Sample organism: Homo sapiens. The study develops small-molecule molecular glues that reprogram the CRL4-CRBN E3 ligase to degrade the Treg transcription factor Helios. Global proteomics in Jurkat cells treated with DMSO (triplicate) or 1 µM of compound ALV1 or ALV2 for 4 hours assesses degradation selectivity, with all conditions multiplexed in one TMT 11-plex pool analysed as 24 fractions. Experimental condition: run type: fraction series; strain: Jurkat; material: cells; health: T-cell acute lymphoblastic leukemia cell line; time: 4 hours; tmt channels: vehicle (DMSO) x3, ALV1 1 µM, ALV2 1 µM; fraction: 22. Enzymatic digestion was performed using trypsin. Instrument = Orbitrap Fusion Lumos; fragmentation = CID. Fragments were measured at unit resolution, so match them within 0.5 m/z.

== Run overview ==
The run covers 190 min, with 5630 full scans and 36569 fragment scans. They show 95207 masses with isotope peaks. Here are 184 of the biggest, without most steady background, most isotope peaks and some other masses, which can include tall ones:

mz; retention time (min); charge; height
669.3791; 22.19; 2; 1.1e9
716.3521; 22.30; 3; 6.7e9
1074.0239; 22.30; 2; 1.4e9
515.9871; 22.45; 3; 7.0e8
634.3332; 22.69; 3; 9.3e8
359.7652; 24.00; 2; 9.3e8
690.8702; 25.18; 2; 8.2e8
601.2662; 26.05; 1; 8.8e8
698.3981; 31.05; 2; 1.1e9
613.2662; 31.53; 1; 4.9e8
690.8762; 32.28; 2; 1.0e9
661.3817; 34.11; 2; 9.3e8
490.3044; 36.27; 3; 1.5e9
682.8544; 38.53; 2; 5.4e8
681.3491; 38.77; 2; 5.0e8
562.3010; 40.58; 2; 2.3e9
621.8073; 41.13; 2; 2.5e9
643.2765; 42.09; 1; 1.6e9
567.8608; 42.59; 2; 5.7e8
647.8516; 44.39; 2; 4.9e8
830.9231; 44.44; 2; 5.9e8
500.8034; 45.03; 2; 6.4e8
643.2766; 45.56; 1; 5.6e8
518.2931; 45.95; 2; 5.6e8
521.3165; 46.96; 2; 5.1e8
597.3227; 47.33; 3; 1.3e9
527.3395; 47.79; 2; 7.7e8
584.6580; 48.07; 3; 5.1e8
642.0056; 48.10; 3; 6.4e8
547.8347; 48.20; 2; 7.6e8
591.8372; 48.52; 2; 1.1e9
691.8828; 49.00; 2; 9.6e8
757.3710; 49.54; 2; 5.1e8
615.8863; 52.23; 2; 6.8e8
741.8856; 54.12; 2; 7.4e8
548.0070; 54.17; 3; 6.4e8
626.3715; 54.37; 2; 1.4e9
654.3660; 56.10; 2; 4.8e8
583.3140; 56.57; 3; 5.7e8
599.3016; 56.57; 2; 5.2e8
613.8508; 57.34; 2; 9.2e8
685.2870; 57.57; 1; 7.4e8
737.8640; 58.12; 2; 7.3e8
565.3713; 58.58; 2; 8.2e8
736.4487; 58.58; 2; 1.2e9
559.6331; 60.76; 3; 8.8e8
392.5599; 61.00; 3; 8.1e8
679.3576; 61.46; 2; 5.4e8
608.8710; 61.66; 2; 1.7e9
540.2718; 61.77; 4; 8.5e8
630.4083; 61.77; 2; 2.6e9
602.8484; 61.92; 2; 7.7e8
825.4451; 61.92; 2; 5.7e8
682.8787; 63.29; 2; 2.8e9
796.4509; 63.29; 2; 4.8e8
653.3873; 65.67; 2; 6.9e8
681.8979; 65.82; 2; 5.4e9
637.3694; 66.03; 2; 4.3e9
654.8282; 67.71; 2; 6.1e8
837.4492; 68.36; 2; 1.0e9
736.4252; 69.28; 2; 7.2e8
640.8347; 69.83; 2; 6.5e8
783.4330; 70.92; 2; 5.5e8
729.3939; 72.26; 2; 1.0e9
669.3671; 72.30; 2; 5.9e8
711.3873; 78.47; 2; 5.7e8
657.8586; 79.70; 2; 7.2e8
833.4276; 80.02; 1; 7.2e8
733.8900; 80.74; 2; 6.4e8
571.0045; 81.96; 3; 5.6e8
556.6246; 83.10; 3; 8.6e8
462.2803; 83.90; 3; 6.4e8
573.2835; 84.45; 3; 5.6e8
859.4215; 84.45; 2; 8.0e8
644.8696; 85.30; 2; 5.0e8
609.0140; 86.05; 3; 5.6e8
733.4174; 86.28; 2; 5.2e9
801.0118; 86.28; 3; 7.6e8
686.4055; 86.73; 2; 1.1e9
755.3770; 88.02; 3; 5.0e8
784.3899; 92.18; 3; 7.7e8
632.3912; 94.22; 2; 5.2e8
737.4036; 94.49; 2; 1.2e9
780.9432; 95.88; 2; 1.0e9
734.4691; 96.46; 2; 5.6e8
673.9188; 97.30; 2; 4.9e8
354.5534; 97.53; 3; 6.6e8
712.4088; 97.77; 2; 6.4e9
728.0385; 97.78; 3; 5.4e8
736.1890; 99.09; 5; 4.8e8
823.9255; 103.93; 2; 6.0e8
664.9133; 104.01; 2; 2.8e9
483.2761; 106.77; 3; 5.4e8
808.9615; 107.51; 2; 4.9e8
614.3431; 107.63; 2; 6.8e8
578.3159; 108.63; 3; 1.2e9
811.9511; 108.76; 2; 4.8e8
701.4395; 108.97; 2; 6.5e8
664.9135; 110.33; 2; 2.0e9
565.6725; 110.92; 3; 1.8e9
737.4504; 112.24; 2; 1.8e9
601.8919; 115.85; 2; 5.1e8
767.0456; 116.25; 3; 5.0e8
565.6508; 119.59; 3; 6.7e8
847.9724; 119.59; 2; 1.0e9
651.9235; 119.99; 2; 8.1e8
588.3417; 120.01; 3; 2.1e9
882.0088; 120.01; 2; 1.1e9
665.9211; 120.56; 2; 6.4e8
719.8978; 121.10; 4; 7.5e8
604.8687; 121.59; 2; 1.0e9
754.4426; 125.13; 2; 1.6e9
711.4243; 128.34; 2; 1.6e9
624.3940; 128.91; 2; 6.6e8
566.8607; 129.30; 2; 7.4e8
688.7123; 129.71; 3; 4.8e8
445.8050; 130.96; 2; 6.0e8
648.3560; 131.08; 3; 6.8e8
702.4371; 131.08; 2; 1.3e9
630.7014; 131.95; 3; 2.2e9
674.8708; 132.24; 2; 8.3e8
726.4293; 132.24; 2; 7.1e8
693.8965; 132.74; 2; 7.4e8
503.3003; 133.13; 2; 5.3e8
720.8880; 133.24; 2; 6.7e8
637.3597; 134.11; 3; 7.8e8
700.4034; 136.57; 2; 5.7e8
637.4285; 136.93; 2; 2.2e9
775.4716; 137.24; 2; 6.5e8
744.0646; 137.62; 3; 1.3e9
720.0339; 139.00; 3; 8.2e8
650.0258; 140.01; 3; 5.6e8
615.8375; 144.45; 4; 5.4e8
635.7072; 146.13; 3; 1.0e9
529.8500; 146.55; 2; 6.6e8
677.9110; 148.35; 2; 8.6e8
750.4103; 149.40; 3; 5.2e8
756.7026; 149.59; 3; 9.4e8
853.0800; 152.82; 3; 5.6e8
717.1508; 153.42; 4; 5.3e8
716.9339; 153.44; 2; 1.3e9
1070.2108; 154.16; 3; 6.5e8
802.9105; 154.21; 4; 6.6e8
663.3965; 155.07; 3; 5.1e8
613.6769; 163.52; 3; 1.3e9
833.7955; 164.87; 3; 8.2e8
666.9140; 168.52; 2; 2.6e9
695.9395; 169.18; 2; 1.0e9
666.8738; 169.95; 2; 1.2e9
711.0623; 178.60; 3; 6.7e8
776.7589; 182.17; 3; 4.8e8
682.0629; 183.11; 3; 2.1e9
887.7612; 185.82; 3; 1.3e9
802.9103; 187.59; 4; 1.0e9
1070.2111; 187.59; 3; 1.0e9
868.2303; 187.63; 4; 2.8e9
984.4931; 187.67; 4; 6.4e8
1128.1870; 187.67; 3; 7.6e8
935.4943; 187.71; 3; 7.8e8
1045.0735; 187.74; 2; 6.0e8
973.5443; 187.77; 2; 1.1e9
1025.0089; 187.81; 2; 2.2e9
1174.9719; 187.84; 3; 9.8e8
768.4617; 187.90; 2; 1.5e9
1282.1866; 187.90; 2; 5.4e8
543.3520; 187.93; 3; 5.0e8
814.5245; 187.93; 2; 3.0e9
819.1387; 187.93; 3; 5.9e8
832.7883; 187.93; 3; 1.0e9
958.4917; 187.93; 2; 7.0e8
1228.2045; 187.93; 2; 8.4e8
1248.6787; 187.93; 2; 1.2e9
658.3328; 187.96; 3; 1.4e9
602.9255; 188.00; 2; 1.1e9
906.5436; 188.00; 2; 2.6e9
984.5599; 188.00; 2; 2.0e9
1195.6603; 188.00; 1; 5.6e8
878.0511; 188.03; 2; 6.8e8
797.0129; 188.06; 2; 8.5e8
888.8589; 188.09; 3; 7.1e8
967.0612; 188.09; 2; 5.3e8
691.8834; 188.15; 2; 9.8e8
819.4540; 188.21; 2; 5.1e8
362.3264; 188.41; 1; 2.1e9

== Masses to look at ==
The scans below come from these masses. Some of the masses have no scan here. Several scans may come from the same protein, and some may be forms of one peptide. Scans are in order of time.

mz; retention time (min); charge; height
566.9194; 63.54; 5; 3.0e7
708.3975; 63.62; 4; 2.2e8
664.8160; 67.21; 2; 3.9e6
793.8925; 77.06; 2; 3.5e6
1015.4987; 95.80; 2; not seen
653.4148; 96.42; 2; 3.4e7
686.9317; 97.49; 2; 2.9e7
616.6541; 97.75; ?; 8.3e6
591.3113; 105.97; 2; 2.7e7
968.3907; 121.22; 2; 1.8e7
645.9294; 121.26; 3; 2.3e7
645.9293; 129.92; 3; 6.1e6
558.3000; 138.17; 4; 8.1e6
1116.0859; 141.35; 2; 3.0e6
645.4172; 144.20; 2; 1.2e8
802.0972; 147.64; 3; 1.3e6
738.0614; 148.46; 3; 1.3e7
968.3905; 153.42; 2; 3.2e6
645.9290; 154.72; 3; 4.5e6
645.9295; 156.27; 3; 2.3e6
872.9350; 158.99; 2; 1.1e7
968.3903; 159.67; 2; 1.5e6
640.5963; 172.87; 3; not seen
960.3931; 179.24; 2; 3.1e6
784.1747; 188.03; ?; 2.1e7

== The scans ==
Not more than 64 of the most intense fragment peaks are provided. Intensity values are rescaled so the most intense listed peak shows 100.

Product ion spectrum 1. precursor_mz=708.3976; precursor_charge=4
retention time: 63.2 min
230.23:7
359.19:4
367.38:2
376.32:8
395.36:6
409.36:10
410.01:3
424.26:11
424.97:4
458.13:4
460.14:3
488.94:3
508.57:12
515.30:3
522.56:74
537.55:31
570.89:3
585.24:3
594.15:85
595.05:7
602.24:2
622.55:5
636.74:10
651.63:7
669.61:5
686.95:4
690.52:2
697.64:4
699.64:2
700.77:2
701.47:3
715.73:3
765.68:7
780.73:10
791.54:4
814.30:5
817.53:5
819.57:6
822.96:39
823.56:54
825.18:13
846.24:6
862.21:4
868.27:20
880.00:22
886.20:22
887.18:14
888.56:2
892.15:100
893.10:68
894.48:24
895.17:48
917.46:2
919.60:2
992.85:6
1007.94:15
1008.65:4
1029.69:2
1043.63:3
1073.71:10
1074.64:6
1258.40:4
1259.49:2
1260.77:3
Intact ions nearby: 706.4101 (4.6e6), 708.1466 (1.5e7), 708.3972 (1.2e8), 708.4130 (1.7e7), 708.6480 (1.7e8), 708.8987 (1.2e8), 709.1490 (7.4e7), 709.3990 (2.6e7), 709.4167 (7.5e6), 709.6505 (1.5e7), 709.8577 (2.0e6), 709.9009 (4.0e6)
Peaks accounted for: 376.32 -> y1 | 367.38 -> y2(2+) | 424.26 -> y3(2+) | 488.94 -> y4(2+) | 1073.71 -> y5 | 537.55 -> y5(2+) | 594.15 -> y6(2+) | 780.73 -> y9(2+) | 846.24 -> y10(2+) | 894.48 -> y11(2+) | 1007.94 -> y13(2+) | 825.18 -> y15(3+) | 359.19 -> b1 | 460.14 -> b2 | 817.53 -> b3 | 409.36 -> b3(2+) | 1043.63 -> b5 | 522.56 -> b5(2+) | 570.89 -> b6(2+) | 636.74 -> b7(2+) | 765.68 -> b9(2+) | 822.96 -> b10(2+) | 1074.64 -> y5 13C
Candidates: {"[TMT6plex]-ETK[TMT6plex]PEPMEEDLPENK[TMT6plex]K[TMT6plex]": "confident"}

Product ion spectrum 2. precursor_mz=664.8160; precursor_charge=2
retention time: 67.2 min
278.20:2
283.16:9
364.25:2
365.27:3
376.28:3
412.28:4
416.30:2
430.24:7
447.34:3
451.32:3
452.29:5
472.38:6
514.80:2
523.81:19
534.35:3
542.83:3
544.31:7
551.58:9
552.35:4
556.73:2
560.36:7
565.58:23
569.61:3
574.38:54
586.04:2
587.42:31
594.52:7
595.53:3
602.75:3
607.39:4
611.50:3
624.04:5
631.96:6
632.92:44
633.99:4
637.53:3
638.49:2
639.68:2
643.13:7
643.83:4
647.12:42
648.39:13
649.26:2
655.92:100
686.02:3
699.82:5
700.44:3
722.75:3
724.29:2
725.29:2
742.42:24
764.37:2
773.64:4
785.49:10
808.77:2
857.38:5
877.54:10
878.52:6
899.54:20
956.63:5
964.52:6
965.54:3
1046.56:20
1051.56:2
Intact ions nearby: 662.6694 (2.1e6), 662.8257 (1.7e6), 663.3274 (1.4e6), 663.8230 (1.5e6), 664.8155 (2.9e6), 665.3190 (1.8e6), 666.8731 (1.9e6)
Peaks accounted for: 283.16 -> y2 | 430.24 -> y3 | 544.31 -> y4 | 742.42 -> y6 | 857.38 -> y7 | 472.38 -> b2 | 587.42 -> b3 | 785.49 -> b5 | 899.54 -> b6 | 1046.56 -> b7 | 412.28 -> y3-18 | 724.29 -> y6-18 | 655.92 -> prec-18(2+)
Candidates: {"[TMT6plex]-ELDPTNM[Oxidation]TY": "confident"}

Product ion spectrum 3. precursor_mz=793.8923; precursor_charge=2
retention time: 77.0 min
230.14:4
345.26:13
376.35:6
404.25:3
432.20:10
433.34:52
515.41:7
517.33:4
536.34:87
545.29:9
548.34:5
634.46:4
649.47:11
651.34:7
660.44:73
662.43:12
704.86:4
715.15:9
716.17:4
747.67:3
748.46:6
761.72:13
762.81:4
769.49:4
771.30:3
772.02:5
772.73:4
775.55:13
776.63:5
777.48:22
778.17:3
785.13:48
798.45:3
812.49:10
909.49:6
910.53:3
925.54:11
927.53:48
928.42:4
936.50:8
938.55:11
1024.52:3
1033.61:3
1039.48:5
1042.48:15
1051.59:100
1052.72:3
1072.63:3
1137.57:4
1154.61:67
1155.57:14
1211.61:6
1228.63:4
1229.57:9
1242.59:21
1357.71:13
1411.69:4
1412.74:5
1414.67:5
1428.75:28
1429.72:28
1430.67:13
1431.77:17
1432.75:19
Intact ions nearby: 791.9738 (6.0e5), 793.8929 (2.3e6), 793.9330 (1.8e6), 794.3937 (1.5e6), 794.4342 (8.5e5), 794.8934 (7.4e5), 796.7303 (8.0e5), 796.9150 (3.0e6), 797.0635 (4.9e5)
Peaks accounted for: 376.35 -> y1 | 536.34 -> y2 | 651.34 -> y3 | 798.45 -> y4 | 927.53 -> y5 | 1042.48 -> y6 | 1155.57 -> y7 | 1242.59 -> y8 | 345.26 -> b1 | 432.20 -> b2 | 545.29 -> b3 | 660.44 -> b4 | 936.50 -> b6 | 1051.59 -> b7 | 1211.61 -> b8 | 909.49 -> y5-18 | 1024.52 -> y6-18 | 1137.57 -> y7-18 | 1033.61 -> b7-18 | 404.25 -> a2 | 517.33 -> a3 | 785.13 -> prec-18(2+) | 928.42 -> y5 13C | 1052.72 -> b7 13C
Candidates: {"[TMT6plex]-DSLDQ[Deamidated]FDC[Carbamidomethyl]K[TMT6plex]": "confident"}

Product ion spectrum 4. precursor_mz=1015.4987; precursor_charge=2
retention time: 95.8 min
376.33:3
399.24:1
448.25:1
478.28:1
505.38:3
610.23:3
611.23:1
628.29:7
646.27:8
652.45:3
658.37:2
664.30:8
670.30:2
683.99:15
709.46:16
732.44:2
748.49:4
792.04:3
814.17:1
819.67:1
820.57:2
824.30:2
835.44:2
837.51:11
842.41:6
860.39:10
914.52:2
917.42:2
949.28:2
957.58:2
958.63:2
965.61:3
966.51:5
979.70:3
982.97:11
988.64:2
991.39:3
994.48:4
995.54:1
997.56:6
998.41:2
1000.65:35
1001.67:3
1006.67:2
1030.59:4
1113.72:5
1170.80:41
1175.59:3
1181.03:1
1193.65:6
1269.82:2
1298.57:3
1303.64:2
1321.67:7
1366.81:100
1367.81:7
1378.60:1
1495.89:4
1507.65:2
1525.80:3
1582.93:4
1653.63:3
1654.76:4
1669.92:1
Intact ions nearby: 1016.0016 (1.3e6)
Peaks accounted for: 376.33 -> y1 | 505.38 -> y2 | 652.45 -> y3 | 709.46 -> y4 | 837.51 -> y5 | 1000.65 -> y6 | 1113.72 -> y7 | 1170.80 -> y8 | 1269.82 -> y9 | 1366.81 -> y10 | 683.99 -> y10(2+) | 1495.89 -> y11 | 748.49 -> y11(2+) | 1582.93 -> y12 | 792.04 -> y12(2+) | 835.44 -> y13(2+) | 448.25 -> b5 | 664.30 -> b7 | 860.39 -> b9 | 917.42 -> b10 | 1030.59 -> b11 | 1193.65 -> b12 | 1321.67 -> b13 | 1525.80 -> b15 | 1654.76 -> b16 | 646.27 -> b7-18 | 842.41 -> b9-18 | 1175.59 -> b12-18 | 1303.64 -> b13-18 | 1001.67 -> y6 13C | 1367.81 -> y10 13C
Candidates: {"SDSASSEPVGIYQGFEK[TMT6plex]": "confident"}

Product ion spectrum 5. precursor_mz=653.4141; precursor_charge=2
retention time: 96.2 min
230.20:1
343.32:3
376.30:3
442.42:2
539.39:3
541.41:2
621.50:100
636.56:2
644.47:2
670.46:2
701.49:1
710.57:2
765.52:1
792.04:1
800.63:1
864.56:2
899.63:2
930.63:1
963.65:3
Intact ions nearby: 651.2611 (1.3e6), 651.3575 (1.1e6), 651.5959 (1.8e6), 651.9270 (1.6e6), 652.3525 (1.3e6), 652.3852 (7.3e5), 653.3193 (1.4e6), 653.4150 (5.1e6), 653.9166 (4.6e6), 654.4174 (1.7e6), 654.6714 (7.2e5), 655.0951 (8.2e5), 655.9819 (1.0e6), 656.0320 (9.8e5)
Peaks accounted for: 376.30 -> y1 | 636.56 -> y3 | 864.56 -> y5 | 963.65 -> y6 | 343.32 -> b1 | 442.42 -> b2 | 541.41 -> b3 | 670.46 -> b4 | 930.63 -> b6 | 644.47 -> prec-18(2+)
Candidates: {"[TMT6plex]-IVVEM[Oxidation]IK[TMT6plex]": "fairly confident"}

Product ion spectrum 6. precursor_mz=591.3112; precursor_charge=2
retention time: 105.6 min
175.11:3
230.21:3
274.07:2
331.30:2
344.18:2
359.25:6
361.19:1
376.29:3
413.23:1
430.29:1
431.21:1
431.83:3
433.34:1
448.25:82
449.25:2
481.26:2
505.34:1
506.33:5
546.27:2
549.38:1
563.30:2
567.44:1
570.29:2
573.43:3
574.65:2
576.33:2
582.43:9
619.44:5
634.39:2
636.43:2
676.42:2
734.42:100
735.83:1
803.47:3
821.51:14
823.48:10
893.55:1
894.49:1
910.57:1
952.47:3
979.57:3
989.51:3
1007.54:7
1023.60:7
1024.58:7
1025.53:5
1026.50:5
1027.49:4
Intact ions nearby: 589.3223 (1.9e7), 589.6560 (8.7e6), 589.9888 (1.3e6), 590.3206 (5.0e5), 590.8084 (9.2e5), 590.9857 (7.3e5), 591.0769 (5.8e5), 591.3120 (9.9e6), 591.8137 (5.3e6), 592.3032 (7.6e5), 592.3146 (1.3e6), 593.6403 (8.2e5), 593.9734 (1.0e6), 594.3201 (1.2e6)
Peaks accounted for: 175.11 -> y1 | 361.19 -> y2 | 448.25 -> y3 | 823.48 -> y6 | 359.25 -> b1 | 506.33 -> b2 | 619.44 -> b3 | 734.42 -> b4 | 821.51 -> b5 | 1007.54 -> b6 | 344.18 -> y2-17 | 803.47 -> b5-18 | 989.51 -> b6-18 | 331.30 -> a1 | 979.57 -> a6 | 582.43 -> prec-18(2+) | 449.25 -> y3 13C
Candidates: {"[TMT6plex]-EFLDSWR": "confident"}

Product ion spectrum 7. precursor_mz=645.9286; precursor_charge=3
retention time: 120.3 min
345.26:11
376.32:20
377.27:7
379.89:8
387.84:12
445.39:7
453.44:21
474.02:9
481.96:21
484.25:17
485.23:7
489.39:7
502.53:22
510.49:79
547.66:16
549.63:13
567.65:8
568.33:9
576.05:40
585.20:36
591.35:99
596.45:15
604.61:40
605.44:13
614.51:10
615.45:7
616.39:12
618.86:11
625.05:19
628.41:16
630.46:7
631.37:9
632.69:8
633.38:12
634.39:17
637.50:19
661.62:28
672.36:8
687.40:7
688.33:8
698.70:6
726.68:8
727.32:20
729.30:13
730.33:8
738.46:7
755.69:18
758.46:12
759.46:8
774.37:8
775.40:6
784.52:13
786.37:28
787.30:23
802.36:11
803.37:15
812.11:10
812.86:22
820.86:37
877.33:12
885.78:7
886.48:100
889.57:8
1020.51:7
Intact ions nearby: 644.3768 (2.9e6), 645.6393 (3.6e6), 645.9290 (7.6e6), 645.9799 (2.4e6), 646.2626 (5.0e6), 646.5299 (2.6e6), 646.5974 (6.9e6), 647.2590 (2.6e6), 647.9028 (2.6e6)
Peaks accounted for: 484.25 -> y5 | 672.36 -> y7 | 729.30 -> y8 | 786.37 -> y9 | 345.26 -> b1 | 630.46 -> b4 | 687.40 -> b5 | 758.46 -> b6 | 510.49 -> b9(2+) | 576.05 -> b10(2+) | 604.61 -> b11(2+) | 632.69 -> b12(2+) | 661.62 -> b13(2+) | 755.69 -> b15(2+) | 885.78 -> b18(2+) | 485.23 -> y5 13C | 730.33 -> y8 13C
Candidates: {"[TMT6plex]-DPGMGAM[Oxidation]GGMGGGMGGGM[Oxidation]F": "tentative", "[TMT6plex]-DPGMGAMGGM[Oxidation]GGGMGGGM[Oxidation]F": "doubtful"}
These differ only in where the modification sits.

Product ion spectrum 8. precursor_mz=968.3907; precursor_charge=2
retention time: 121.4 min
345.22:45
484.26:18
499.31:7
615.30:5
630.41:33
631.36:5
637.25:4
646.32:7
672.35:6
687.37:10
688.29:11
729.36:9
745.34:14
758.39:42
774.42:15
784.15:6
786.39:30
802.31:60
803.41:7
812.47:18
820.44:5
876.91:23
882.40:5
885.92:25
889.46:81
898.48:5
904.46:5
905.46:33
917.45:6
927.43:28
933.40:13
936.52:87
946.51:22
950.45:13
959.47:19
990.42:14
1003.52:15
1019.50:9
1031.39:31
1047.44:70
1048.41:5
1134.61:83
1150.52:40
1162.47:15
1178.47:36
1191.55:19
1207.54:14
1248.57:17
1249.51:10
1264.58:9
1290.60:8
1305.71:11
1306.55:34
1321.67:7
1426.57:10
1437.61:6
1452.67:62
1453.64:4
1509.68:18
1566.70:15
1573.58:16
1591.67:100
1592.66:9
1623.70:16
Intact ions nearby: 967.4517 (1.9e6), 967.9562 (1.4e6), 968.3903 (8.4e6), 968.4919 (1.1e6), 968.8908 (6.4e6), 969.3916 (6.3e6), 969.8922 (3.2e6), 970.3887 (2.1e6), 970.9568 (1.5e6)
Peaks accounted for: 484.26 -> y5 | 688.29 -> y7 | 745.34 -> y8 | 802.31 -> y9 | 933.40 -> y10 | 990.42 -> y11 | 1047.44 -> y12 | 1178.47 -> y13 | 1249.51 -> y14 | 1306.55 -> y15 | 1437.61 -> y16 | 1591.67 -> y18 | 345.22 -> b1 | 499.31 -> b3 | 630.41 -> b4 | 687.37 -> b5 | 758.39 -> b6 | 889.46 -> b7 | 946.51 -> b8 | 1003.52 -> b9 | 1134.61 -> b10 | 1191.55 -> b11 | 1248.57 -> b12 | 1305.71 -> b13 | 1452.67 -> b14 | 1509.68 -> b15 | 1566.70 -> b16 | 1623.70 -> b17 | 959.47 -> prec-18(2+) | 803.41 -> y9 13C | 1048.41 -> y12 13C | 1453.64 -> b14 13C | 1592.66 -> y18 13C
Candidates: {"[TMT6plex]-DPGMGAMGGMGGGM[Oxidation]GGGM[Oxidation]F": "leaning", "[TMT6plex]-DPGMGAMGGM[Oxidation]GGGMGGGM[Oxidation]F": "doubtful"}
These differ only in where the modification sits.

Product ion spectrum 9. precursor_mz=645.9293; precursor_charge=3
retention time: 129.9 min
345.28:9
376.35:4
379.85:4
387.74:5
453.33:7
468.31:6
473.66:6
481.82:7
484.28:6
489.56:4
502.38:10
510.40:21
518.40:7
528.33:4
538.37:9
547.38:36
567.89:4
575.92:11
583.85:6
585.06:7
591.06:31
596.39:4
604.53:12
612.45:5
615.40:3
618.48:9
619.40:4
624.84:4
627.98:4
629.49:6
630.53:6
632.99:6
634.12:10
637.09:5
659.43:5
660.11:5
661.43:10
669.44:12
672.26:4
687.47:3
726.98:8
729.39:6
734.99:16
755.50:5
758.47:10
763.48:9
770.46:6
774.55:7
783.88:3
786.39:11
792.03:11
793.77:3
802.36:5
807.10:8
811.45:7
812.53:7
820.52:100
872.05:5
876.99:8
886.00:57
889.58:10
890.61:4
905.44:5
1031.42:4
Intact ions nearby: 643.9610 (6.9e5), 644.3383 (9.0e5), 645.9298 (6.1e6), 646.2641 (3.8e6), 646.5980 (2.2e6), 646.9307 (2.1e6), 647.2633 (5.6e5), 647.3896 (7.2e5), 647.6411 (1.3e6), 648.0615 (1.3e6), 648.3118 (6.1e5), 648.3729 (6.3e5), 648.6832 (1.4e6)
Peaks accounted for: 468.31 -> y5 | 615.40 -> y6 | 672.26 -> y7 | 729.39 -> y8 | 786.39 -> y9 | 1031.42 -> y12 | 345.28 -> b1 | 630.53 -> b4 | 687.47 -> b5 | 758.47 -> b6 | 905.44 -> b7 | 510.40 -> b9(2+) | 575.92 -> b10(2+) | 604.53 -> b11(2+) | 661.43 -> b13(2+) | 734.99 -> b14(2+) | 763.48 -> b15(2+) | 792.03 -> b16(2+) | 820.52 -> b17(2+) | 886.00 -> b18(2+) | 669.44 -> b5-18 | 876.99 -> b18-18(2+)
Candidates: {"[TMT6plex]-DPGMGAM[Oxidation]GGMGGGM[Oxidation]GGGMF": "tentative", "[TMT6plex]-DPGMGAM[Oxidation]GGMGGGMGGGM[Oxidation]F": "doubtful", "[TMT6plex]-DPGM[Oxidation]GAMGGMGGGM[Oxidation]GGGMF": "doubtful", "[TMT6plex]-DPGMGAM[Oxidation]GGM[Oxidation]GGGMGGGMF": "doubtful"}
These differ only in where the modification sits.

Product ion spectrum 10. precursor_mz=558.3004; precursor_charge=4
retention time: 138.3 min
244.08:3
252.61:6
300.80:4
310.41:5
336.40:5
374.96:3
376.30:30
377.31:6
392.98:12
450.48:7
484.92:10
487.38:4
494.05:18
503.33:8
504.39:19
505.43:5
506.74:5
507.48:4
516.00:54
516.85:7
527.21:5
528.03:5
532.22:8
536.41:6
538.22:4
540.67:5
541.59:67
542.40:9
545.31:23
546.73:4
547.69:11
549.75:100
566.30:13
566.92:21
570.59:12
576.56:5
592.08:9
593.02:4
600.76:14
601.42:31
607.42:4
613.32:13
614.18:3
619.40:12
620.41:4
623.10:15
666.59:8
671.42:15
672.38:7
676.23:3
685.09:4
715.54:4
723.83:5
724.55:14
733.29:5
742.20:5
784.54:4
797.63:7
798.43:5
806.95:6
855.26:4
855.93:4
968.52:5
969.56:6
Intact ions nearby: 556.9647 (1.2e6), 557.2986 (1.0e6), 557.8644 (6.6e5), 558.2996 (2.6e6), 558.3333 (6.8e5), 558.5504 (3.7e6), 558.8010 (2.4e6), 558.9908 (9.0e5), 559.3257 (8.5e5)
Peaks accounted for: 376.30 -> y1 | 504.39 -> y2 | 619.40 -> y3 | 516.00 -> y7(2+) | 566.30 -> y8(2+) | 623.10 -> y9(2+) | 666.59 -> y10(2+) | 503.33 -> b2 | 671.42 -> b4 | 784.54 -> b5 | 392.98 -> b5(2+) | 494.05 -> b7(2+) | 600.76 -> b9(2+) | 487.38 -> y2-17 | 968.52 -> b7-18 | 541.59 -> b8-18(2+) | 592.08 -> b9-18(2+) | 377.31 -> y1 13C | 505.43 -> y2 13C | 620.41 -> y3 13C | 672.38 -> b4 13C
Candidates: {"[TMT6plex]-C[Carbamidomethyl]IPALDSLTPANEDQK[TMT6plex]": "confident"}

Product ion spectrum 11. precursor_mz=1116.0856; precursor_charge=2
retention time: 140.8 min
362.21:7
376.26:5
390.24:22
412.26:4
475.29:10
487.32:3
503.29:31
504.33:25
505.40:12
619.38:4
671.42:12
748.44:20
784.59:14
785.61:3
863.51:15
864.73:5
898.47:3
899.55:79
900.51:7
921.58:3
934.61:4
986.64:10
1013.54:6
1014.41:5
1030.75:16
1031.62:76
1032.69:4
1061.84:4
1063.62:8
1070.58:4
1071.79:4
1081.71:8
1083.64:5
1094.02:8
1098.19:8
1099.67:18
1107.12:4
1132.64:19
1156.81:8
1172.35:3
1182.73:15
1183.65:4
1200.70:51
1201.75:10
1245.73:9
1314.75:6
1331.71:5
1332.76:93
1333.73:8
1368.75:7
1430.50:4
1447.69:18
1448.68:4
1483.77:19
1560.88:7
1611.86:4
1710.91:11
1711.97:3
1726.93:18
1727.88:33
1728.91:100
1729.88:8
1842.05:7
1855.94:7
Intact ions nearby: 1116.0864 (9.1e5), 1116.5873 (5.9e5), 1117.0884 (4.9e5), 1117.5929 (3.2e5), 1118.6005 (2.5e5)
Against scan 10, the neutral mass is about 0.98 Da heavier. Shared peaks include that scan's b2, b4, b5, y1 and y3.
Peaks accounted for: 376.26 -> y1 | 619.38 -> y3 | 748.44 -> y4 | 863.51 -> y5 | 934.61 -> y6 | 1031.62 -> y7 | 1132.64 -> y8 | 1245.73 -> y9 | 1332.76 -> y10 | 1447.69 -> y11 | 1560.88 -> y12 | 1728.91 -> y14 | 1842.05 -> y15 | 921.58 -> y15(2+) | 390.24 -> b1 | 503.29 -> b2 | 671.42 -> b4 | 784.59 -> b5 | 899.55 -> b6 | 986.64 -> b7 | 1099.67 -> b8 | 1200.70 -> b9 | 1368.75 -> b11 | 1483.77 -> b12 | 1727.88 -> b14 | 1855.94 -> b15 | 487.32 -> y2-17 | 1013.54 -> y7-18 | 1314.75 -> y10-18 | 1081.71 -> b8-18 | 1182.73 -> b9-18 | 362.21 -> a1 | 475.29 -> a2 | 1710.91 -> y14-18 or b14-17 | 1107.12 -> prec-18(2+) | 785.61 -> b5 13C | 900.51 -> b6 13C | 1032.69 -> y7 13C | 1183.65 -> b9-18 13C | 1201.75 -> b9 13C | 1333.73 -> y10 13C | 1448.68 -> y11 13C | 1729.88 -> y14 13C
Candidates: {"[TMT6plex]-C[Carbamidomethyl]IPALDSLTPAN[Deamidated]EDQK[TMT6plex]": "confident"}

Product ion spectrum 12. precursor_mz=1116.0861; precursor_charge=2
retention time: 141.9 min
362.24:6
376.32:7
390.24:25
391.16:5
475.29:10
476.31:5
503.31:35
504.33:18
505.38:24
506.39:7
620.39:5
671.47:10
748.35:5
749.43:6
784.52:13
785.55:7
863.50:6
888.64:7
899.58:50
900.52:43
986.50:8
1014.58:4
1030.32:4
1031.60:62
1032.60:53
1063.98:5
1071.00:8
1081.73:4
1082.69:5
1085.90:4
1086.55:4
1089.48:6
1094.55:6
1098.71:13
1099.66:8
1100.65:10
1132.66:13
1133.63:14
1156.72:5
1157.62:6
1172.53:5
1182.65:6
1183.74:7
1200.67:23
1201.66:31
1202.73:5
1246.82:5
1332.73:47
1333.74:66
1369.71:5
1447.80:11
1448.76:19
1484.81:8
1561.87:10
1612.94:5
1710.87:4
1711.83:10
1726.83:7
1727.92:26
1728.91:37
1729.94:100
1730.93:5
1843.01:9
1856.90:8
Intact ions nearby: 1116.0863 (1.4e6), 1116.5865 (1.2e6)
The same precursor as scan 11. The peaks in common include that scan's y1, y4, y5, y7, y8, y10, y11 and y14.
Peaks accounted for: 376.32 -> y1 | 748.35 -> y4 | 863.50 -> y5 | 1031.60 -> y7 | 1132.66 -> y8 | 1332.73 -> y10 | 1447.80 -> y11 | 1728.91 -> y14 | 390.24 -> b1 | 503.31 -> b2 | 671.47 -> b4 | 784.52 -> b5 | 899.58 -> b6 | 986.50 -> b7 | 1099.66 -> b8 | 1200.67 -> b9 | 1612.94 -> b13 | 1727.92 -> b14 | 1014.58 -> y7-17 | 1711.83 -> y14-17 | 1081.73 -> b8-18 | 1182.65 -> b9-18 | 362.24 -> a1 | 475.29 -> a2 | 391.16 -> b1 13C | 785.55 -> b5 13C
Candidates: {"[TMT6plex]-C[Carbamidomethyl]IPALDSLTPAN[Deamidated]EDQK[TMT6plex]": "tentative", "[TMT6plex]-C[Carbamidomethyl]IPALDSLTPANEDQ[Deamidated]K[TMT6plex]": "tentative"}
These differ only in where the modification sits.

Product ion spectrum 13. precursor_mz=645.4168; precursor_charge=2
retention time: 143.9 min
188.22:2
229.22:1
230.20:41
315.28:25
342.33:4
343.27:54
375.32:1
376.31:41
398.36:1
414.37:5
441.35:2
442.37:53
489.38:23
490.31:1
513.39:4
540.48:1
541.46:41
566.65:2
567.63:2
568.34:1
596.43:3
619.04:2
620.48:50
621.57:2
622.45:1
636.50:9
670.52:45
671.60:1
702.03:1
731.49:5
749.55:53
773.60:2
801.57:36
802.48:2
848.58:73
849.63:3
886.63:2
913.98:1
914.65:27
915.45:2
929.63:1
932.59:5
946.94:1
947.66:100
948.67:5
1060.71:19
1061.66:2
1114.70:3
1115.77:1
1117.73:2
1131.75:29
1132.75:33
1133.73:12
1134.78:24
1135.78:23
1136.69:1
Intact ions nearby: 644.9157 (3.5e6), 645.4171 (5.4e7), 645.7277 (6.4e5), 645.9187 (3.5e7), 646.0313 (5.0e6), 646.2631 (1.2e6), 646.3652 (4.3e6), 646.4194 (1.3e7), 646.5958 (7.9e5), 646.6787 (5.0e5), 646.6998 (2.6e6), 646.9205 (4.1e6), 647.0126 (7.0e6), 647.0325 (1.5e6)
Relative to scan 5, this peptide measures about 15.99 Da lighter. The peaks in common include that scan's b1, b2, b3, b4 and y1. Shifted by that mass: scan 5's b6 to 914.65, y3 to 620.48, y5 to 848.58, y6 to 947.66.
Peaks accounted for: 376.31 -> y1 | 489.38 -> y2 | 620.48 -> y3 | 749.55 -> y4 | 848.58 -> y5 | 947.66 -> y6 | 343.27 -> b1 | 442.37 -> b2 | 541.46 -> b3 | 670.52 -> b4 | 801.57 -> b5 | 914.65 -> b6 | 731.49 -> y4-18 | 315.28 -> a1 | 414.37 -> a2 | 513.39 -> a3 | 773.60 -> a5 | 886.63 -> a6 | 636.50 -> prec-18(2+) | 490.31 -> y2 13C | 621.57 -> y3 13C | 671.60 -> b4 13C | 802.48 -> b5 13C | 849.63 -> y5 13C | 915.45 -> b6 13C | 948.67 -> y6 13C
Candidates: {"[TMT6plex]-IVVEMIK[TMT6plex]": "confident"}

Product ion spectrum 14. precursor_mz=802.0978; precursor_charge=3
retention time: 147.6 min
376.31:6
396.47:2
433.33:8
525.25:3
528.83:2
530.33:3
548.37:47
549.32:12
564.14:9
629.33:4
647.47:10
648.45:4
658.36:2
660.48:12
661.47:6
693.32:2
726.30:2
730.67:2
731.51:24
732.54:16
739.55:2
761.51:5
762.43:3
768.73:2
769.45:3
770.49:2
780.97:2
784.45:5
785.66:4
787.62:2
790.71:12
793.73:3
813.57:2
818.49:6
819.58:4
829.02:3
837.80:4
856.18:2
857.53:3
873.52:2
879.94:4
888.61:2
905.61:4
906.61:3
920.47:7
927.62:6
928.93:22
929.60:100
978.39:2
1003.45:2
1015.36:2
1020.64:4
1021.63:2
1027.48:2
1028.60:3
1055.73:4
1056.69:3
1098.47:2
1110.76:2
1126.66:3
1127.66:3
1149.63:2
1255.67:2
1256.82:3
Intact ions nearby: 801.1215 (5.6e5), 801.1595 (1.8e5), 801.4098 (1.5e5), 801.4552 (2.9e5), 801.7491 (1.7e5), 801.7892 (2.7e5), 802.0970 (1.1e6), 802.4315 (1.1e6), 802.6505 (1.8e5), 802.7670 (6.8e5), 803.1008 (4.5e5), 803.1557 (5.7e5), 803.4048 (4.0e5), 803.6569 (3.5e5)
Peaks accounted for: 376.31 -> y1 | 433.33 -> y2 | 548.37 -> y3 | 647.47 -> y4 | 761.51 -> y5 | 818.49 -> y6 | 905.61 -> y7 | 1020.64 -> y8 | 1149.63 -> y9 | 660.48 -> b4 | 731.51 -> b5 | 927.62 -> b7 | 1055.73 -> b8 | 1126.66 -> b9 | 564.14 -> b9(2+) | 928.93 -> b16(2+) | 530.33 -> y3-18 | 549.32 -> y3 13C | 648.45 -> y4 13C | 661.47 -> b4 13C | 819.58 -> y6 13C | 1021.63 -> y8 13C | 1056.69 -> b8 13C
Candidates: {"[TMT6plex]-FALVAPVQAEEDSGNVN[Deamidated]GK[TMT6plex]": "confident"}

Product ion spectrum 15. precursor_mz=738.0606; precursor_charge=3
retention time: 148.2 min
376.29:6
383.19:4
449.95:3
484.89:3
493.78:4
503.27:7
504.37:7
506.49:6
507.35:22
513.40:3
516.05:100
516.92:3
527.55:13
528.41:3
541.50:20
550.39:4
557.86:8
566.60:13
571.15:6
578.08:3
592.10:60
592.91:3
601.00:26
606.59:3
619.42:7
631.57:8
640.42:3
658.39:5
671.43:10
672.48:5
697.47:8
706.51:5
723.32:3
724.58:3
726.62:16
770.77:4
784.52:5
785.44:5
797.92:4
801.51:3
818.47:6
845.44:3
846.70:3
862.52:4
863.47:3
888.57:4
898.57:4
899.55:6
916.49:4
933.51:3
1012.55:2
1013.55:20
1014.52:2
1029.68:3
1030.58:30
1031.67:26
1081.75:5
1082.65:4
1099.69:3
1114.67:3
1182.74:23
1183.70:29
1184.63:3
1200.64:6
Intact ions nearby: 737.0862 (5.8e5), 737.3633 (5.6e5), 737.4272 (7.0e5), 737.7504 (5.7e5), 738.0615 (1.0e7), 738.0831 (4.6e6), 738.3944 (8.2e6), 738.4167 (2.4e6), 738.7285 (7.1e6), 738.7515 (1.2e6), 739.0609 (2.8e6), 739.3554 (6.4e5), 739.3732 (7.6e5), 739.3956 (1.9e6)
Relative to scan 10, this peptide measures about 18.01 Da lighter. Recurring here: scan 10's b2, b4, b5, y1, y2, y3 and y7(2+). Shifted by that mass, divided by the ion's charge: that scan's b9(2+) to 592.10.
Peaks accounted for: 376.29 -> y1 | 504.37 -> y2 | 619.42 -> y3 | 862.52 -> y5 | 933.51 -> y6 | 1030.58 -> y7 | 516.05 -> y7(2+) | 503.27 -> b2 | 671.43 -> b4 | 784.52 -> b5 | 899.55 -> b6 | 1099.69 -> b8 | 550.39 -> b8(2+) | 1182.74 -> b9 | 592.10 -> b9(2+) | 640.42 -> b10(2+) | 845.44 -> y5-17 | 916.49 -> y6-17 | 1012.55 -> y7-18 | 1013.55 -> y7-17 | 541.50 -> b8-18(2+) | 631.57 -> b10-18(2+) | 672.48 -> b4 13C | 863.47 -> y5 13C | 1014.52 -> y7-17 13C
Candidates: {"[TMT6plex]-C[Carbamidomethyl]IPALDSLT[Dehydrated]PANEDQK[TMT6plex]": "tentative", "[TMT6plex]-C[Carbamidomethyl]IPALDS[Dehydrated]LTPANEDQK[TMT6plex]": "doubtful"}
These differ only in where the modification sits.

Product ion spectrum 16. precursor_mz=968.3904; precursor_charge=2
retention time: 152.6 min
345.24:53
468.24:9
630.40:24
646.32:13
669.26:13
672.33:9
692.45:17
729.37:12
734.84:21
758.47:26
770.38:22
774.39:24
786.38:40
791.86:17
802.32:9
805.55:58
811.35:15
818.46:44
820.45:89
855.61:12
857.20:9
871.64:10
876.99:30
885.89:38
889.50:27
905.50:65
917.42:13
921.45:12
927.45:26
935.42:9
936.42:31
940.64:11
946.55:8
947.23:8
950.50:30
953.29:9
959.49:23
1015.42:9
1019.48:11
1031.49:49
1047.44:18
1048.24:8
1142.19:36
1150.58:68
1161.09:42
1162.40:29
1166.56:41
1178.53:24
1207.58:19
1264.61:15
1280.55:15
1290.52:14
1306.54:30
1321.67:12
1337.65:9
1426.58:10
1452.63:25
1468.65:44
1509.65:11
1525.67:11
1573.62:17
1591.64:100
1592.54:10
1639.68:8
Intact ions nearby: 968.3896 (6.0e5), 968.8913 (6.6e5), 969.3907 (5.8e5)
Peaks accounted for: 468.24 -> y5 | 672.33 -> y7 | 729.37 -> y8 | 786.38 -> y9 | 917.42 -> y10 | 1031.49 -> y12 | 1162.40 -> y13 | 1290.52 -> y15 | 1591.64 -> y18 | 345.24 -> b1 | 646.32 -> b4 | 774.39 -> b6 | 905.50 -> b7 | 1019.48 -> b9 | 1150.58 -> b10 | 1207.58 -> b11 | 1264.61 -> b12 | 1321.67 -> b13 | 1468.65 -> b14 | 1525.67 -> b15 | 1639.68 -> b17 | 1573.62 -> y18-18 | 959.49 -> prec-18(2+) | 1592.54 -> y18 13C
Candidates: {"[TMT6plex]-DPGM[Oxidation]GAMGGMGGGM[Oxidation]GGGMF": "leaning", "[TMT6plex]-DPGMGAM[Oxidation]GGMGGGM[Oxidation]GGGMF": "doubtful"}
These differ only in where the modification sits.

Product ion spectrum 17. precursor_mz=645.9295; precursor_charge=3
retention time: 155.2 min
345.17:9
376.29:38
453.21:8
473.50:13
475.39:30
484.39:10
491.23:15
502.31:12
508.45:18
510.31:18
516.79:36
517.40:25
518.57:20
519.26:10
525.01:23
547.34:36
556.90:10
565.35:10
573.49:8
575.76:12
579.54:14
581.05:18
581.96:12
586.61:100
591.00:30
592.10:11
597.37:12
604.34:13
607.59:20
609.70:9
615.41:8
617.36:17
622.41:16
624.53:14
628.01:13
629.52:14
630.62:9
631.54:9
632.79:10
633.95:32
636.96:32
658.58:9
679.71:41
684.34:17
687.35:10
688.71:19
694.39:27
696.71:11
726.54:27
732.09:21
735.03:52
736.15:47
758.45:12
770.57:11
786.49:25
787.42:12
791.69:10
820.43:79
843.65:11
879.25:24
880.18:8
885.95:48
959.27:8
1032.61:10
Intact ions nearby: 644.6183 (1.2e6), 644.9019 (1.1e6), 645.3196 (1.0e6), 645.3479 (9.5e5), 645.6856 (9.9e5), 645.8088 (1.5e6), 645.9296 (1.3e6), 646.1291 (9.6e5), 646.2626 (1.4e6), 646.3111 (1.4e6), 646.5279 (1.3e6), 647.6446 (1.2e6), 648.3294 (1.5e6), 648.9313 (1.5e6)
Peaks accounted for: 615.41 -> y6 | 786.49 -> y9 | 345.17 -> b1 | 687.35 -> b5 | 758.45 -> b6 | 453.21 -> b7(2+) | 510.31 -> b9(2+) | 575.76 -> b10(2+) | 604.34 -> b11(2+) | 632.79 -> b12(2+) | 735.03 -> b14(2+) | 820.43 -> b17(2+) | 885.95 -> b18(2+) | 787.42 -> y9 13C
Candidates: {"[TMT6plex]-DPGMGAM[Oxidation]GGMGGGM[Oxidation]GGGMF": "leaning", "[TMT6plex]-DPGMGAMGGM[Oxidation]GGGM[Oxidation]GGGMF": "doubtful"}
These differ only in where the modification sits.

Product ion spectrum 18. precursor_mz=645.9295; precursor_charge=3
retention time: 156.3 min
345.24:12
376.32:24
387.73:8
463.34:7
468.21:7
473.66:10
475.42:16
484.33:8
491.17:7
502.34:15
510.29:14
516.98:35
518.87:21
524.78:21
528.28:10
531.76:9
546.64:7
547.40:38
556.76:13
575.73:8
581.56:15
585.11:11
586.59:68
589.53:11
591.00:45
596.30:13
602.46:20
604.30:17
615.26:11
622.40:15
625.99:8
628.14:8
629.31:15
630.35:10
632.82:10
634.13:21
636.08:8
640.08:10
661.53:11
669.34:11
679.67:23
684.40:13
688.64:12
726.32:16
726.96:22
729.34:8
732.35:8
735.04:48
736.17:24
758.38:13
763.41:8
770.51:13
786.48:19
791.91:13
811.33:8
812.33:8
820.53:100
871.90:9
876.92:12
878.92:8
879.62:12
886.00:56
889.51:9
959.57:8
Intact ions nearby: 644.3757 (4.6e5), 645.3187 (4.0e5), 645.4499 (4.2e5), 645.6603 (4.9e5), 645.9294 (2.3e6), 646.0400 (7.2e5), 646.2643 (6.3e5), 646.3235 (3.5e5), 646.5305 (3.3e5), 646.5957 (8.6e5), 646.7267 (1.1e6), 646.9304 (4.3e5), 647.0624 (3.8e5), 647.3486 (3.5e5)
Peaks accounted for: 468.21 -> y5 | 615.26 -> y6 | 729.34 -> y8 | 786.48 -> y9 | 345.24 -> b1 | 758.38 -> b6 | 889.51 -> b7 | 502.34 -> b9(2+) | 575.73 -> b10(2+) | 604.30 -> b11(2+) | 632.82 -> b12(2+) | 661.53 -> b13(2+) | 735.04 -> b14(2+) | 763.41 -> b15(2+) | 791.91 -> b16(2+) | 820.53 -> b17(2+) | 886.00 -> b18(2+) | 669.34 -> b5-18 | 811.33 -> b17-18(2+) | 640.08 -> prec-18(3+)
Candidates: {"[TMT6plex]-DPGMGAMGGM[Oxidation]GGGM[Oxidation]GGGMF": "leaning", "[TMT6plex]-DPGMGAM[Oxidation]GGMGGGM[Oxidation]GGGMF": "doubtful"}
These differ only in where the modification sits.

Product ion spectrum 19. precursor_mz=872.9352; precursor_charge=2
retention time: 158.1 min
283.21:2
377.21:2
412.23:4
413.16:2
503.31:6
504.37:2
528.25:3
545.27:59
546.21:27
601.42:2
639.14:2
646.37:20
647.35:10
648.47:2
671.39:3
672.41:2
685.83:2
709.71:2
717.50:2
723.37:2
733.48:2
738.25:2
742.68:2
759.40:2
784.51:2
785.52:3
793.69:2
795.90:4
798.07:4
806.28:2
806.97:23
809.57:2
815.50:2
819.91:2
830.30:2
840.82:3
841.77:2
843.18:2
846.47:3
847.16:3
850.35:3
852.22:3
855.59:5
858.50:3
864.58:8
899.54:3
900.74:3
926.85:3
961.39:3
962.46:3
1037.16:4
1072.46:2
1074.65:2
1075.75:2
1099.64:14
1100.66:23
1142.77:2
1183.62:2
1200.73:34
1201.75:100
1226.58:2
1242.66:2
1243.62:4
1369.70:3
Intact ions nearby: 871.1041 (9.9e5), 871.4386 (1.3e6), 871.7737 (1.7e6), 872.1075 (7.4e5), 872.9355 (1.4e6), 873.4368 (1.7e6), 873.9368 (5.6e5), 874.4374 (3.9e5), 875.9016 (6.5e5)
Against scan 10, this peptide measures about 485.32 Da lighter. Recurring here: that scan's b2, b4 and b5.
Peaks accounted for: 377.21 -> y3 | 545.27 -> y5 | 646.37 -> y6 | 759.40 -> y7 | 846.47 -> y8 | 961.39 -> y9 | 1242.66 -> y12 | 503.31 -> b2 | 671.39 -> b4 | 784.51 -> b5 | 899.54 -> b6 | 1099.64 -> b8 | 1200.73 -> b9 | 528.25 -> y5-17 | 504.37 -> b2 13C | 546.21 -> y5 13C | 647.35 -> y6 13C
Candidates: {"[TMT6plex]-C[Carbamidomethyl]IPALDSLTPANED": "confident"}

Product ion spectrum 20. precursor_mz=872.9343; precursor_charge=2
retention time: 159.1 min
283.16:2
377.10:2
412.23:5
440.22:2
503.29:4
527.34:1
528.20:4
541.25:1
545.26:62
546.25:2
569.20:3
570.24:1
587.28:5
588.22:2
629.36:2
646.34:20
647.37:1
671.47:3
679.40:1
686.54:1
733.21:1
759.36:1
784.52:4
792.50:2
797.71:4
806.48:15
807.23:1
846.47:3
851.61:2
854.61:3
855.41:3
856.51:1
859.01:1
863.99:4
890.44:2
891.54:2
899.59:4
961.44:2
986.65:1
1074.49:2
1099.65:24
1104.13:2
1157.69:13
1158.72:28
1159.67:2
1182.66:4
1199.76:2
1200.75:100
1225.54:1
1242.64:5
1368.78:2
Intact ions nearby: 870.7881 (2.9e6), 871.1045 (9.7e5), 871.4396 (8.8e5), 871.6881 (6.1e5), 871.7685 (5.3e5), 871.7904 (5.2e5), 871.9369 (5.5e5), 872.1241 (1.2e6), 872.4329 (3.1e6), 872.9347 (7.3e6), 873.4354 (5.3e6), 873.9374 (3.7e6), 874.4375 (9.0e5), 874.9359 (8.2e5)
Same precursor as scan 19. The peaks in common include scan 19's b6, b8, b9, y3, y5, y6, y8 and y12.
Peaks accounted for: 377.10 -> y3 | 545.26 -> y5 | 646.34 -> y6 | 846.47 -> y8 | 1074.49 -> y10 | 1242.64 -> y12 | 503.29 -> b2 | 671.47 -> b4 | 784.52 -> b5 | 899.59 -> b6 | 1099.65 -> b8 | 1200.75 -> b9 | 1368.78 -> b11 | 528.20 -> y5-17 | 1182.66 -> b9-18 | 863.99 -> prec-18(2+) | 546.25 -> y5 13C | 647.37 -> y6 13C
Candidates: {"[TMT6plex]-C[Carbamidomethyl]IPALDSLTPANED": "confident"}

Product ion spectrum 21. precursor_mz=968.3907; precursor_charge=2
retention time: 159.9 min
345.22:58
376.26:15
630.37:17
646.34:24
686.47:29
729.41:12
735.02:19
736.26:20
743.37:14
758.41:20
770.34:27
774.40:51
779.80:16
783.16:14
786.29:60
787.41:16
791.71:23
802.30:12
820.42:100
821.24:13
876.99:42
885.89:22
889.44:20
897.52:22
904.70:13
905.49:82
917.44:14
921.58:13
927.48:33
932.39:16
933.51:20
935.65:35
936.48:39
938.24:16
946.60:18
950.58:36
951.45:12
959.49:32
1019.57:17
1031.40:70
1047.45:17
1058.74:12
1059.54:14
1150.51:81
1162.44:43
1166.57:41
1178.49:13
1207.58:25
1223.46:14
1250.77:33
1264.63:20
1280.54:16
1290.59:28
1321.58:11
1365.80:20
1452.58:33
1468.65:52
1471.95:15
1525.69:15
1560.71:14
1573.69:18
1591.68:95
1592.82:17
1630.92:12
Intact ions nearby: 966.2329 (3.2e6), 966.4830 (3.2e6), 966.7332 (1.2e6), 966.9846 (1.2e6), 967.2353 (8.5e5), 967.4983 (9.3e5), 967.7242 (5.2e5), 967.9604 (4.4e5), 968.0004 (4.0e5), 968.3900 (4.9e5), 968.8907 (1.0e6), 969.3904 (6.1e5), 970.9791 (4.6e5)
Peaks accounted for: 729.41 -> y8 | 786.29 -> y9 | 917.44 -> y10 | 1031.40 -> y12 | 1162.44 -> y13 | 1290.59 -> y15 | 1591.68 -> y18 | 345.22 -> b1 | 646.34 -> b4 | 774.40 -> b6 | 905.49 -> b7 | 1019.57 -> b9 | 1150.51 -> b10 | 1207.58 -> b11 | 1264.63 -> b12 | 1321.58 -> b13 | 1468.65 -> b14 | 1525.69 -> b15 | 959.49 -> prec-18(2+) | 787.41 -> y9 13C | 1592.82 -> y18 13C
Candidates: {"[TMT6plex]-DPGM[Oxidation]GAMGGMGGGM[Oxidation]GGGMF": "fairly confident", "[TMT6plex]-DPGMGAM[Oxidation]GGMGGGM[Oxidation]GGGMF": "doubtful"}
These differ only in where the modification sits.

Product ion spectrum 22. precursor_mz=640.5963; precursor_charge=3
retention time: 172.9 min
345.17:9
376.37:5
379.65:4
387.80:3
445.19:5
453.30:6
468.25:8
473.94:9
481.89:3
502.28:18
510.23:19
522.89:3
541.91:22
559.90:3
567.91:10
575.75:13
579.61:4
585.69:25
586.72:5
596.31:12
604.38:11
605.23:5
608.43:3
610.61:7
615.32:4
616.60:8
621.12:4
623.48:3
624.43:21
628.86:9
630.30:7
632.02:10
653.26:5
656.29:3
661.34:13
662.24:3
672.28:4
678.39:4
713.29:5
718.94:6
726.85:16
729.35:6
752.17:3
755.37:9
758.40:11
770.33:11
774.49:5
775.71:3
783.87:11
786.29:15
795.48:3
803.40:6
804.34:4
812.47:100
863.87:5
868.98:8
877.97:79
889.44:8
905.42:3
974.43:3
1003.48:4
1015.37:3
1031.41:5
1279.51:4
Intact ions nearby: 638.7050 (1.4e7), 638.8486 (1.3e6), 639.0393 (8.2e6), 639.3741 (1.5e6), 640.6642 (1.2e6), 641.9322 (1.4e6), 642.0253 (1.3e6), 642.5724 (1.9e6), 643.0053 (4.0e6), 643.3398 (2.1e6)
Compared with scan 21, the neutral mass is about 16.00 Da lighter. Recurring here: scan 21's b1, y8, y9 and y12. Moved by the same mass: that scan's b4 to 630.30, b6 to 758.40, b7 to 889.44, b9 to 1003.48.
Peaks accounted for: 468.25 -> y5 | 615.32 -> y6 | 672.28 -> y7 | 729.35 -> y8 | 786.29 -> y9 | 974.43 -> y11 | 1031.41 -> y12 | 345.17 -> b1 | 630.30 -> b4 | 758.40 -> b6 | 889.44 -> b7 | 473.94 -> b8(2+) | 1003.48 -> b9 | 502.28 -> b9(2+) | 567.91 -> b10(2+) | 596.31 -> b11(2+) | 653.26 -> b13(2+) | 726.85 -> b14(2+) | 755.37 -> b15(2+) | 783.87 -> b16(2+) | 812.47 -> b17(2+) | 877.97 -> b18(2+)
Candidates: {"[TMT6plex]-DPGMGAMGGMGGGM[Oxidation]GGGMF": "leaning", "[TMT6plex]-DPGMGAMGGM[Oxidation]GGGMGGGMF": "doubtful"}
These differ only in where the modification sits.

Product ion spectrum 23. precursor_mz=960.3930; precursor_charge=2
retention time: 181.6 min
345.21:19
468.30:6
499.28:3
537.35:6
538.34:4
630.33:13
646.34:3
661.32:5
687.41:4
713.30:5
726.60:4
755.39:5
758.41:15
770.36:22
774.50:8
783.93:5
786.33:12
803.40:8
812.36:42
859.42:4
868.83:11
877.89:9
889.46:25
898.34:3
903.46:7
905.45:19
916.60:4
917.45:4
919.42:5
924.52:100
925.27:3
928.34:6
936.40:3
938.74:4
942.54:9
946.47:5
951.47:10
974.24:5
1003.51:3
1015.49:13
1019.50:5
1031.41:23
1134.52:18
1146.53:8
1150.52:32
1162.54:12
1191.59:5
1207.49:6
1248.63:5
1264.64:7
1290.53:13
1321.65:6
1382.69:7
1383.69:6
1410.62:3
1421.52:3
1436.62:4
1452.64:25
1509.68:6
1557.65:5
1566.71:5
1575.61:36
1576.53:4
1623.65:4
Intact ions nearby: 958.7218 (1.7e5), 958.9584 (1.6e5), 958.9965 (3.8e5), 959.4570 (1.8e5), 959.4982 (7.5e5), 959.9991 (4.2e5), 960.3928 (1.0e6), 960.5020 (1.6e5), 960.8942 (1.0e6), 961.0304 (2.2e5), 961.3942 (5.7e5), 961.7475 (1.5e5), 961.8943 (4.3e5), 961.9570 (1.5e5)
Against scan 21, this peptide measures about 16.00 Da lighter. The peaks in common include that scan's b1, b10, b11, b12, b13, y12, y13 and y15. Shifted by that mass: that scan's b4 to 630.33, b6 to 758.41, b7 to 889.46, b9 to 1003.51, b14 to 1452.64.
Peaks accounted for: 468.30 -> y5 | 713.30 -> y8 | 770.36 -> y9 | 1031.41 -> y12 | 1162.54 -> y13 | 1290.53 -> y15 | 1421.52 -> y16 | 1575.61 -> y18 | 345.21 -> b1 | 499.28 -> b3 | 630.33 -> b4 | 687.41 -> b5 | 758.41 -> b6 | 889.46 -> b7 | 946.47 -> b8 | 1003.51 -> b9 | 1150.52 -> b10 | 1207.49 -> b11 | 1264.64 -> b12 | 1321.65 -> b13 | 1452.64 -> b14 | 1509.68 -> b15 | 1566.71 -> b16 | 1623.65 -> b17 | 1557.65 -> y18-18 | 951.47 -> prec-18(2+) | 1576.53 -> y18 13C
Candidates: {"[TMT6plex]-DPGMGAMGGM[Oxidation]GGGMGGGMF": "confident"}

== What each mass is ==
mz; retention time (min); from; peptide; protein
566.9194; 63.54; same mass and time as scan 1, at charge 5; [TMT6plex]-ETK[TMT6plex]PEPMEEDLPENK[TMT6plex]K[TMT6plex]; STIP1
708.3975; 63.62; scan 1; [TMT6plex]-ETK[TMT6plex]PEPMEEDLPENK[TMT6plex]K[TMT6plex]; STIP1
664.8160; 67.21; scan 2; [TMT6plex]-ELDPTNM[Oxidation]TY; STIP1
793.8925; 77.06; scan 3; [TMT6plex]-DSLDQ[Deamidated]FDC[Carbamidomethyl]K[TMT6plex]; XPO5
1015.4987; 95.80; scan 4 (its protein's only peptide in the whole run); SDSASSEPVGIYQGFEK[TMT6plex]; PRKCD (rests on one peptide)
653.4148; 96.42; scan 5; [TMT6plex]-IVVEM[Oxidation]IK[TMT6plex]; XPO5
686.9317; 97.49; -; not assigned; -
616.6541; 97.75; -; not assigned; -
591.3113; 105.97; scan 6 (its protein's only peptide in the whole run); [TMT6plex]-EFLDSWR; LIG4 (rests on one peptide)
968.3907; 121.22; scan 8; [TMT6plex]-DPGMGAMGGMGGGM[Oxidation]GGGM[Oxidation]F (site uncertain); HSPD1
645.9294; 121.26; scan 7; [TMT6plex]-DPGMGAM[Oxidation]GGMGGGMGGGM[Oxidation]F (only a guess); HSPD1, if the peptide is right
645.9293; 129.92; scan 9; [TMT6plex]-DPGMGAM[Oxidation]GGMGGGM[Oxidation]GGGMF (uncertain); HSPD1, if the peptide is right
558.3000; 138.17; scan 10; [TMT6plex]-C[Carbamidomethyl]IPALDSLTPANEDQK[TMT6plex]; HSPD1
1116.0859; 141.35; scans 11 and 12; [TMT6plex]-C[Carbamidomethyl]IPALDSLTPAN[Deamidated]EDQK[TMT6plex]; HSPD1
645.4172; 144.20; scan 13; [TMT6plex]-IVVEMIK[TMT6plex]; XPO5
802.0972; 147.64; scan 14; [TMT6plex]-FALVAPVQAEEDSGNVN[Deamidated]GK[TMT6plex]; NSD2
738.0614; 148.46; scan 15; [TMT6plex]-C[Carbamidomethyl]IPALDSLT[Dehydrated]PANEDQK[TMT6plex] (site uncertain); HSPD1
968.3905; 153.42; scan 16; [TMT6plex]-DPGM[Oxidation]GAMGGMGGGM[Oxidation]GGGMF (site uncertain); HSPD1
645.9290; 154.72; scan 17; [TMT6plex]-DPGMGAM[Oxidation]GGMGGGM[Oxidation]GGGMF (site uncertain); HSPD1
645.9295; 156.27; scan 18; [TMT6plex]-DPGMGAMGGM[Oxidation]GGGM[Oxidation]GGGMF (site uncertain); HSPD1
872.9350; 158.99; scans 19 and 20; [TMT6plex]-C[Carbamidomethyl]IPALDSLTPANED; HSPD1
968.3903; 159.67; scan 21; [TMT6plex]-DPGM[Oxidation]GAMGGMGGGM[Oxidation]GGGMF (site uncertain); HSPD1
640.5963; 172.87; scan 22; [TMT6plex]-DPGMGAMGGMGGGM[Oxidation]GGGMF (site uncertain); HSPD1
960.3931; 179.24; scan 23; [TMT6plex]-DPGMGAMGGM[Oxidation]GGGMGGGMF; HSPD1
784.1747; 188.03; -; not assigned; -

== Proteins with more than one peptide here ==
- Scans 1 and 2: 2 peptides of Stress-induced-phosphoprotein 1 (STIP1, P31948). These scans cover residues 208-223 and 253-261 of its 543 residues.
- Scans 3, 5 and 13: 2 peptides of Exportin-5 (XPO5, Q9HAV4). These scans cover residues 119-125 and 1124-1132 of its 1204 residues.
- Scans 8, 10, 11, 12, 15, 16, 17, 18, 19, 20, 21, 22 and 23: 3 peptides of 60 kDa heat shock protein, mitochondrial (HSPD1, P10809). These scans cover residues 447-462 and 555-573 of its 573 residues. Scans 7 and 9 may belong here too.